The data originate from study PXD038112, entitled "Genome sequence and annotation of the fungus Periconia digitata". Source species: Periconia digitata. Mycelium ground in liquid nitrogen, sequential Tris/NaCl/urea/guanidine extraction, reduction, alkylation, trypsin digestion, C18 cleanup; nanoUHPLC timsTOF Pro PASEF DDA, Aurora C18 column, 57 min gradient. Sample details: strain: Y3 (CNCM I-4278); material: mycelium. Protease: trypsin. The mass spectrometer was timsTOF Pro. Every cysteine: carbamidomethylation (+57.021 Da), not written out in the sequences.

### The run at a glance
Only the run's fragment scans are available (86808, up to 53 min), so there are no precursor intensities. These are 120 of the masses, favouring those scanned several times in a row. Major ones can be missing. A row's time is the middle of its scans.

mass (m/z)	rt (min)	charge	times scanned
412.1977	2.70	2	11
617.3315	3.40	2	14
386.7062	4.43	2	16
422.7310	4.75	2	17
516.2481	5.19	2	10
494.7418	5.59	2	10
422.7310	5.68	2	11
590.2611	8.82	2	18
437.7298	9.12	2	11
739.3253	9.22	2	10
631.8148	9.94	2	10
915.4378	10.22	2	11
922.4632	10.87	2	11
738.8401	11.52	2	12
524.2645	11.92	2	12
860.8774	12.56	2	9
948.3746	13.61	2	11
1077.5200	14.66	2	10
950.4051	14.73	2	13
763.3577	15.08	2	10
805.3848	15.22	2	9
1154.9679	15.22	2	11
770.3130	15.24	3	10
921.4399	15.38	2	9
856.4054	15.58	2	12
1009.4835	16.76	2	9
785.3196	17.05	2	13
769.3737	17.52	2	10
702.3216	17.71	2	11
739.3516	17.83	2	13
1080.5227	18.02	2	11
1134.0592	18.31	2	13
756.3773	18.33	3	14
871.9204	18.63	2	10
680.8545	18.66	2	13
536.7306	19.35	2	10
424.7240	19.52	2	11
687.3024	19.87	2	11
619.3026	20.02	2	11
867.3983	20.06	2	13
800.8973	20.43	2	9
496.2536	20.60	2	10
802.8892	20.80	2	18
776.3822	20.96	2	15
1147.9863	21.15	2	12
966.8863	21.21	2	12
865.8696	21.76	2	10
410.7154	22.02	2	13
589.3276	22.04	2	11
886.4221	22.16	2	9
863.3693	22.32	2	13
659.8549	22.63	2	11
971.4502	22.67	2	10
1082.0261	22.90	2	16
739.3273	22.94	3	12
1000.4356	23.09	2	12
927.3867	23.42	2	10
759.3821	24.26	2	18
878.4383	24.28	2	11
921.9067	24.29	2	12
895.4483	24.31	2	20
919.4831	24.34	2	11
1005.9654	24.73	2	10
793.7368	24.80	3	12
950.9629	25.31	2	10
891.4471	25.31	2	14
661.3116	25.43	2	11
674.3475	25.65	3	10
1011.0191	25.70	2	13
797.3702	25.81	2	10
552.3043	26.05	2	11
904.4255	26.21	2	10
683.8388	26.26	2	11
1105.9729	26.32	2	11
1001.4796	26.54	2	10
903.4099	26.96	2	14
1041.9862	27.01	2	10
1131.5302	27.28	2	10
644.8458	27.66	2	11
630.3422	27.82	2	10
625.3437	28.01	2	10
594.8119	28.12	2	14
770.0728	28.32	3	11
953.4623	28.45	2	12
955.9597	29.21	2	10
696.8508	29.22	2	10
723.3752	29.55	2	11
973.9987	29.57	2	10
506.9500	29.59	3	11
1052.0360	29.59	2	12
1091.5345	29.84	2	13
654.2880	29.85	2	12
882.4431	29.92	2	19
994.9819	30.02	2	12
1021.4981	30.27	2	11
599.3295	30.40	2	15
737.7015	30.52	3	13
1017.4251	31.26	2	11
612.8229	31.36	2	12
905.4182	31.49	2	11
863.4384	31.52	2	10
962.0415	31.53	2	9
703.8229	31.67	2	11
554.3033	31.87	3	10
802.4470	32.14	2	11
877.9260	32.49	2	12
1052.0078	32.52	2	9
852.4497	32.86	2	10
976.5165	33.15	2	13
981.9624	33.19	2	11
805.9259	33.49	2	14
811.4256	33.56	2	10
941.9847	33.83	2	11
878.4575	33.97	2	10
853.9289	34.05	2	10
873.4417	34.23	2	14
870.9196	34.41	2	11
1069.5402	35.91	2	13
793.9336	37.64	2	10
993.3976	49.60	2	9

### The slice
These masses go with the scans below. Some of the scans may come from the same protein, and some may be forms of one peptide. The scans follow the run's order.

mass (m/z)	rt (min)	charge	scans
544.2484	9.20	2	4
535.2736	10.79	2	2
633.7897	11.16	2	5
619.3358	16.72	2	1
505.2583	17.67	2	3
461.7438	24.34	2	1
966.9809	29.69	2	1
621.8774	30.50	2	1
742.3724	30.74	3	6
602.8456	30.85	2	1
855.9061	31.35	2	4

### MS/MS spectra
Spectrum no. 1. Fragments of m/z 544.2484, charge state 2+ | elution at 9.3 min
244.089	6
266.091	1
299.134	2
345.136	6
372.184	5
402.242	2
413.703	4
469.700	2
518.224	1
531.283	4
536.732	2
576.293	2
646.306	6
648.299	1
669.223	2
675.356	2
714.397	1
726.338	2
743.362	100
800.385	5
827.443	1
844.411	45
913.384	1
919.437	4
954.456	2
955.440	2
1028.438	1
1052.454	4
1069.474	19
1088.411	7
Call: DQTPDEVQR
Assignment confidence: very strong
Next best: none close
Peak identities: 402.24 -> y3, 531.28 -> y4, 646.31 -> y5, 743.36 -> y6, 372.18 -> y6^2+, 844.41 -> y7, 244.09 -> b2, 345.14 -> b3, 913.38 -> b8, 726.34 -> y6-NH3, 413.70 -> y7-H2O^2+, 954.46 -> y8-H2O, 955.44 -> y8-NH3, 669.22 -> b6-NH3

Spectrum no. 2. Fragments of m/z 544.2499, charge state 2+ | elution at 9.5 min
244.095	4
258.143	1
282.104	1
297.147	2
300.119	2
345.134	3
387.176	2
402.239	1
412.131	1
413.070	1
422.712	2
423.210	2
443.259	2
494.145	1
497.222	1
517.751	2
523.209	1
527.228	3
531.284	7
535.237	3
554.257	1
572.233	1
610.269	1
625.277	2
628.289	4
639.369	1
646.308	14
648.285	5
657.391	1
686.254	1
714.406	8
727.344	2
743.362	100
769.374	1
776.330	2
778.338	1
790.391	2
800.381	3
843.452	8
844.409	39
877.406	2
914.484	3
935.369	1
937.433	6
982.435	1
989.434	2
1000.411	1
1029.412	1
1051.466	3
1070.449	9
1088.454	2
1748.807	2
Same precursor as scan 1 and at about the same time. Shared peaks include that scan's b2, b3, y3, y4, y5, y6 and y7.
Call: DQTPDEVQR
Assignment confidence: very strong
Next best: none close
Peak identities: 402.24 -> y3, 531.28 -> y4, 646.31 -> y5, 743.36 -> y6, 844.41 -> y7, 422.71 -> y7^2+, 244.10 -> b2, 345.13 -> b3, 686.25 -> b6, 628.29 -> y5-H2O, 535.24 -> parent-H2O^2+

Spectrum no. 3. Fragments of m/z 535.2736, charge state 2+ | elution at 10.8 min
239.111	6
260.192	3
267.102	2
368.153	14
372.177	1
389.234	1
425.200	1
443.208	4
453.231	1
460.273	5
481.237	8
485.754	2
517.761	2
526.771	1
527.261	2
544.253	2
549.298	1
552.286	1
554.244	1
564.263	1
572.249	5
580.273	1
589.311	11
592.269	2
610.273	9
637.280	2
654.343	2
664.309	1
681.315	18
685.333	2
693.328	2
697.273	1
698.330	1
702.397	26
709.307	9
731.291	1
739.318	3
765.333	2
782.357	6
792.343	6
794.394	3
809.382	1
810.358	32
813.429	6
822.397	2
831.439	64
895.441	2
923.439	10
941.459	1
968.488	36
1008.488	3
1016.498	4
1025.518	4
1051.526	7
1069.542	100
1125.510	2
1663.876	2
Call: THEIEAELK
Assignment confidence: very strong
Next best: none close
Peak identities: 260.19 -> y2, 389.23 -> y3, 460.27 -> y4, 589.31 -> y5, 702.40 -> y6, 831.44 -> y7, 968.49 -> y8, 239.11 -> b2, 368.15 -> b3, 481.24 -> b4, 610.27 -> b5, 681.32 -> b6, 810.36 -> b7, 923.44 -> b8, 813.43 -> y7-H2O, 592.27 -> b5-H2O, 792.34 -> b7-H2O, 782.36 -> a7, 895.44 -> a8, 1069.54 -> parent, 443.21 -> EIEA internal

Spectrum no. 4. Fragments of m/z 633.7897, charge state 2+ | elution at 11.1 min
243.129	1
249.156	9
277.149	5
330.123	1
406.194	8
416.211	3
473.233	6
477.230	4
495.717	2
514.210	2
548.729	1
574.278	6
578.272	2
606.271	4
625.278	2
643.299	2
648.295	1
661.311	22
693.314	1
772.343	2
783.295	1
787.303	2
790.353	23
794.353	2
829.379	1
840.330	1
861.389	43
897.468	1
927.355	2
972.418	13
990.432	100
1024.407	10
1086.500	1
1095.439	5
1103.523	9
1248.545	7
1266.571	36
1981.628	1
Call: YIEAESTGPDGK
Assignment confidence: very strong
Next best: none close
Peak identities: 416.21 -> y4, 473.23 -> y5, 574.28 -> y6, 661.31 -> y7, 790.35 -> y8, 861.39 -> y9, 990.43 -> y10, 495.72 -> y10^2+, 1103.52 -> y11, 277.15 -> b2, 406.19 -> b3, 477.23 -> b4, 606.27 -> b5, 794.35 -> b7, 643.30 -> y7-H2O, 772.34 -> y8-H2O, 972.42 -> y10-H2O, 1086.50 -> y11-NH3, 249.16 -> a2, 625.28 -> parent-NH3^2+, 1266.57 -> parent

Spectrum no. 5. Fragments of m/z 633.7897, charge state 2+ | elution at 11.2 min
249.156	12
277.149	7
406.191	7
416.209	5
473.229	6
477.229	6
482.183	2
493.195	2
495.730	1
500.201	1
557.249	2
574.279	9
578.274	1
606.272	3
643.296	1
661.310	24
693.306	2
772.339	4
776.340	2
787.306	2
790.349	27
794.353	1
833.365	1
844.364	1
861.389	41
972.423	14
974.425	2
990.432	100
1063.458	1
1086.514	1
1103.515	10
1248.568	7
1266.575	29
Same precursor as scan 4 and at about the same time. Recurring here: scan 4's y4, y5, y6, y7, y8, y9, y10 and y11.
Call: YIEAESTGPDGK
Assignment confidence: very strong
Next best: none close
Peak identities: 416.21 -> y4, 473.23 -> y5, 574.28 -> y6, 661.31 -> y7, 790.35 -> y8, 861.39 -> y9, 990.43 -> y10, 1103.52 -> y11, 277.15 -> b2, 406.19 -> b3, 477.23 -> b4, 606.27 -> b5, 693.31 -> b6, 794.35 -> b7, 1063.46 -> b10, 557.25 -> y6-NH3, 643.30 -> y7-H2O, 772.34 -> y8-H2O, 844.36 -> y9-NH3, 972.42 -> y10-H2O, 776.34 -> b7-H2O, 833.37 -> b8-H2O, 249.16 -> a2, 578.27 -> a5, 1266.58 -> parent

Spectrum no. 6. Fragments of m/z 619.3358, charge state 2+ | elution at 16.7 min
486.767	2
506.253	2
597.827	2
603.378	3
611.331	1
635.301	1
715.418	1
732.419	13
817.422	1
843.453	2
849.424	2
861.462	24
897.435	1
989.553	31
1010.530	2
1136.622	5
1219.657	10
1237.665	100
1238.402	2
Call: TFKEETITIR
Assignment confidence: very strong
Next best: none close
Peak identities: 603.38 -> y5, 732.42 -> y6, 861.46 -> y7, 989.55 -> y8, 1136.62 -> y9, 506.25 -> b4, 635.30 -> b5, 849.42 -> b7, 843.45 -> y7-H2O, 486.77 -> y8-NH3^2+, 1237.67 -> parent

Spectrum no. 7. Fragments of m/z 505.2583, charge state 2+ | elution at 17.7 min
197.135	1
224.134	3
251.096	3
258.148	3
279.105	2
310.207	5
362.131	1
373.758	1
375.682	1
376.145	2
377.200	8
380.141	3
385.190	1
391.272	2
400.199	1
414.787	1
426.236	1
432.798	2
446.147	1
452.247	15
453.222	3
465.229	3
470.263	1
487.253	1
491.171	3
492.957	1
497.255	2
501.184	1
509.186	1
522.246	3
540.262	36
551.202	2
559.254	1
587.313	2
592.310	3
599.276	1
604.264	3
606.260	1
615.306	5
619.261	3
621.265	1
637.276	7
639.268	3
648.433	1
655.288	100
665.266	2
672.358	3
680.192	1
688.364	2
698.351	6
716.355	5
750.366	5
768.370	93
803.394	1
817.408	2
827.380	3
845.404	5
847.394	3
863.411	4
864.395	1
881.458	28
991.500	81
Call: QLIDYTEK
Assignment confidence: very strong
Next best: none close
Peak identities: 377.20 -> y3, 540.26 -> y4, 655.29 -> y5, 768.37 -> y6, 881.46 -> y7, 863.41 -> b7, 522.25 -> y4-H2O, 637.28 -> y5-H2O, 750.37 -> y6-H2O, 375.68 -> y6-H2O^2+, 224.13 -> b2-H2O, 452.25 -> b4-H2O, 615.31 -> b5-H2O, 716.36 -> b6-H2O, 845.40 -> b7-H2O, 362.13 -> DYT-H2O internal, 380.14 -> DYT internal, 509.19 -> DYTE internal

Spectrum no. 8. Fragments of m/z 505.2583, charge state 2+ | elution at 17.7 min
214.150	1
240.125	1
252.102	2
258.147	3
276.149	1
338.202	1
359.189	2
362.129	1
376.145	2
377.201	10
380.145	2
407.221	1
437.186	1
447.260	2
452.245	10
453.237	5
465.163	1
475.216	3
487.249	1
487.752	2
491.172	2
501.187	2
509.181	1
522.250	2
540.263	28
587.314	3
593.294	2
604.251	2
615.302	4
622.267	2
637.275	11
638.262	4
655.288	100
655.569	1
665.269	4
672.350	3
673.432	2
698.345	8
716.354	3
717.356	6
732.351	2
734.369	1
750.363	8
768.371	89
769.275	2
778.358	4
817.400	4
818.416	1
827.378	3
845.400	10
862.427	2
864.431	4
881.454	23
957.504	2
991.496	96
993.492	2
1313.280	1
The same precursor as scan 7 and at about the same time. The peaks in common include scan 7's y3, y4, y5, y6 and y7.
Call: QLIDYTEK
Assignment confidence: very strong
Next best: none close
Peak identities: 377.20 -> y3, 540.26 -> y4, 655.29 -> y5, 768.37 -> y6, 881.45 -> y7, 734.37 -> b6, 359.19 -> y3-H2O, 522.25 -> y4-H2O, 637.28 -> y5-H2O, 638.26 -> y5-NH3, 750.36 -> y6-H2O, 864.43 -> y7-NH3, 338.20 -> b3-NH3, 452.25 -> b4-H2O, 716.35 -> b6-H2O, 845.40 -> b7-H2O, 362.13 -> DYT-H2O internal, 380.15 -> DYT internal, 509.18 -> DYTE internal

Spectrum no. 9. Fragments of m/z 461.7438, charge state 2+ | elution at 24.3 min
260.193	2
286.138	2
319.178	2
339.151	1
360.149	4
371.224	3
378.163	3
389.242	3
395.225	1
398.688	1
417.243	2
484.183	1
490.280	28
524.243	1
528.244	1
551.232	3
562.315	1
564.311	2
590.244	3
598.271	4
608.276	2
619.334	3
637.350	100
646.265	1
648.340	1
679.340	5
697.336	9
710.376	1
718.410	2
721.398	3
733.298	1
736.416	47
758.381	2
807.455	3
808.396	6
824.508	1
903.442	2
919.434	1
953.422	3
Call: DAVFTEIK
Assignment confidence: very strong
Next best: none close
Peak identities: 260.19 -> y2, 389.24 -> y3, 490.28 -> y4, 637.35 -> y5, 319.18 -> y5^2+, 736.42 -> y6, 807.46 -> y7, 286.14 -> b3, 371.22 -> y3-H2O, 619.33 -> y5-H2O, 718.41 -> y6-H2O, 395.23 -> y7-H2O^2+, 360.15 -> FTE-H2O internal, 378.16 -> FTE internal

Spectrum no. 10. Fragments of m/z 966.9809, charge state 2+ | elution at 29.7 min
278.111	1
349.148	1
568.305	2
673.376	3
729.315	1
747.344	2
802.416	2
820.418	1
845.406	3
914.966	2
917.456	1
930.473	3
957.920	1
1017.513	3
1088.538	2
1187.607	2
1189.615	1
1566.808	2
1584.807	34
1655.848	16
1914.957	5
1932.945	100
Call: NYAPTAQVASQEGAWLAR
Assignment confidence: strong
Next best: none close
Peak identities: 673.38 -> y6, 802.42 -> y7, 930.47 -> y8, 1017.51 -> y9, 1088.54 -> y10, 1187.61 -> y11, 1584.81 -> y15, 1655.85 -> y16, 278.11 -> b2, 349.15 -> b3, 845.41 -> b8, 1566.81 -> y15-H2O, 729.32 -> b7-NH3, 1932.95 -> parent, 568.31 -> PTAQVA internal

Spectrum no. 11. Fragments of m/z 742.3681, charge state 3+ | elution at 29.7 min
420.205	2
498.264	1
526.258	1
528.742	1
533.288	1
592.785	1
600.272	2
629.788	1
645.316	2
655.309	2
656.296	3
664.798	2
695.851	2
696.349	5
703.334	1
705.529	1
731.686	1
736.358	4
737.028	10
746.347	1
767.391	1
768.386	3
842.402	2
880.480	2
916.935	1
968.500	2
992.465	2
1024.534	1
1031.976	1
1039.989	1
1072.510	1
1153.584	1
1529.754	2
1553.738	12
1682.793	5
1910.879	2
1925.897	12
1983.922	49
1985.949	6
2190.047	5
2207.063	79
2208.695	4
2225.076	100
Call: QIGPFEYTHQGSLAYIGSEK
Assignment confidence: very strong
Next best: none close
Peak identities: 420.21 -> y4, 533.29 -> y5, 696.35 -> y6, 767.39 -> y7, 880.48 -> y8, 1024.53 -> y10, 645.32 -> y12^2+, 695.85 -> y13^2+, 1553.74 -> y14, 1682.79 -> y15, 1983.92 -> y18, 992.47 -> y18^2+, 629.79 -> b11^2+, 1529.75 -> b14, 1039.99 -> b19^2+, 768.39 -> y14-H2O^2+, 526.26 -> b5-NH3, 655.31 -> b6-NH3, 528.74 -> b9-NH3^2+, 664.80 -> b12-NH3^2+, 736.36 -> parent-H2O^3+, 2225.08 -> parent

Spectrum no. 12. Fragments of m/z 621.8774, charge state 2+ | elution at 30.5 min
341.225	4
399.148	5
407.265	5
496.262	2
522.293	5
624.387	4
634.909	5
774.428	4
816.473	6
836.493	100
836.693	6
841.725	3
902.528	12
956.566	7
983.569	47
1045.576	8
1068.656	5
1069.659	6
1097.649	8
Call: ALRPLVADFIK
Assignment confidence: strong
Next best: none close
Peak identities: 407.27 -> y3, 522.29 -> y4, 902.53 -> y8, 341.23 -> b3, 836.49 -> b8, 983.57 -> b9

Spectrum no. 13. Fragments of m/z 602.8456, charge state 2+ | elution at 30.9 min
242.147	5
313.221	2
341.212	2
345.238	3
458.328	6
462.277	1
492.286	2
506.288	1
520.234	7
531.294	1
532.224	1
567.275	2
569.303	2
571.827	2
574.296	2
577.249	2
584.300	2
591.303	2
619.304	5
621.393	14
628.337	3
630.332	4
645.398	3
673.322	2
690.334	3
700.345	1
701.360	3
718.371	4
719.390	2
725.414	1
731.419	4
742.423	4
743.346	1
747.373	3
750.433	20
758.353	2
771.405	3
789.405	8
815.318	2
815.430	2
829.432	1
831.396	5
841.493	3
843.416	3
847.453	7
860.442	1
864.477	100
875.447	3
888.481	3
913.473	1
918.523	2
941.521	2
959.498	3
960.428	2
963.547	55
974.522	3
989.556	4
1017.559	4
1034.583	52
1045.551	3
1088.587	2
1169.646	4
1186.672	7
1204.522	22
Call: GLAVNEYLVVK
Assignment confidence: very strong
Next best: none close
Peak identities: 458.33 -> y4, 621.39 -> y5, 750.43 -> y6, 864.48 -> y7, 963.55 -> y8, 1034.58 -> y9, 242.15 -> b3, 341.21 -> b4, 584.30 -> b6, 747.37 -> b7, 860.44 -> b8, 959.50 -> b9, 847.45 -> y7-NH3, 1017.56 -> y9-NH3, 567.28 -> b6-NH3, 843.42 -> b8-NH3, 313.22 -> a4, 520.23 -> NEYL internal

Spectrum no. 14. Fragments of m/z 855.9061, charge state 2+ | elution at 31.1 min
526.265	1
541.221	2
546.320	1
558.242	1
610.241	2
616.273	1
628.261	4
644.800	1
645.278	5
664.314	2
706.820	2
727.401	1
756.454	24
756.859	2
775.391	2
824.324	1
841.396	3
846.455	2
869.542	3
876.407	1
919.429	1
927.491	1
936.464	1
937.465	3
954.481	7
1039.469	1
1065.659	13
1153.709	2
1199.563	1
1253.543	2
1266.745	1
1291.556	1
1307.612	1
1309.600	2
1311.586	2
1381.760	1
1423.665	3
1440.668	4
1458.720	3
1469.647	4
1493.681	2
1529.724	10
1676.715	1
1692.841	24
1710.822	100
Against scan 11, the neutral mass is about 514.28 Da lighter. The peaks in common include that scan's b14. Shifted by that mass: scan 11's y14 to 1039.47 (y9 here), y18 to 1469.65 (y13 here).
Call: QIGPFEYTHQGSLAY
Assignment confidence: strong
Next best: none close
Peak identities: 876.41 -> y8, 1039.47 -> y9, 706.82 -> y12^2+, 1469.65 -> y13, 1458.72 -> b13, 1529.72 -> b14, 526.27 -> b5-NH3, 919.43 -> b8-NH3, 664.31 -> b12-H2O^2+, 1440.67 -> b13-H2O, 756.86 -> b14-NH3^2+

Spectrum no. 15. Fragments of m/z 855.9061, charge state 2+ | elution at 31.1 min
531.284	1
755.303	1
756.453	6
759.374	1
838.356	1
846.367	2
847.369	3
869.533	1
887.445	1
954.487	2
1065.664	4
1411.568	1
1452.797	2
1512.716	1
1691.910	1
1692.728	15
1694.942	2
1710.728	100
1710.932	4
Call: QIGPFEYTHQGSLAY
Assignment confidence: very weak
Next best: none close
Peak identities: 1512.72 -> b14-NH3

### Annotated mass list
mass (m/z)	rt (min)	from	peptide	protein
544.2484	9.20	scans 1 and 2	DQTPDEVQR	NADH:ubiquinone reductase (non-electrogenic) (A0A9W4UAD3)
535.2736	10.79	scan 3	THEIEAELK	NADH:ubiquinone reductase (non-electrogenic) (A0A9W4UAD3)
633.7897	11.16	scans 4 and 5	YIEAESTGPDGK	NADH:ubiquinone reductase (non-electrogenic) (A0A9W4UAD3)
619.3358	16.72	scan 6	TFKEETITIR	NADH:ubiquinone reductase (non-electrogenic) (A0A9W4UAD3)
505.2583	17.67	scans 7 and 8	QLIDYTEK	NADH:ubiquinone reductase (non-electrogenic) (A0A9W4UAD3)
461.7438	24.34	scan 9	DAVFTEIK	NADH:ubiquinone reductase (non-electrogenic) (A0A9W4UAD3)
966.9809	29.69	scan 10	NYAPTAQVASQEGAWLAR	NADH:ubiquinone reductase (non-electrogenic) (A0A9W4UAD3)
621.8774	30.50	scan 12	ALRPLVADFIK	NADH:ubiquinone reductase (non-electrogenic) (A0A9W4UAD3)
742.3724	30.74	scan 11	QIGPFEYTHQGSLAYIGSEK	NADH:ubiquinone reductase (non-electrogenic) (A0A9W4UAD3)
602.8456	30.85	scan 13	GLAVNEYLVVK	NADH:ubiquinone reductase (non-electrogenic) (A0A9W4UAD3)
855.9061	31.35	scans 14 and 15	QIGPFEYTHQGSLAY	NADH:ubiquinone reductase (non-electrogenic) (A0A9W4UAD3)

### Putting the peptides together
- Scans 1, 2, 3, 4, 5, 6, 7, 8, 9, 10, 11, 12, 13 and 14: 11 peptides of NADH:ubiquinone reductase (non-electrogenic) (PDIGIT_LOCUS5317, A0A9W4UAD3). These scans cover residues 296-304, 361-378, 390-401, 419-429, 440-450, 465-482, 490-498, 514-521 and 532-551 of its 608 residues. Scan 15 may belong here too.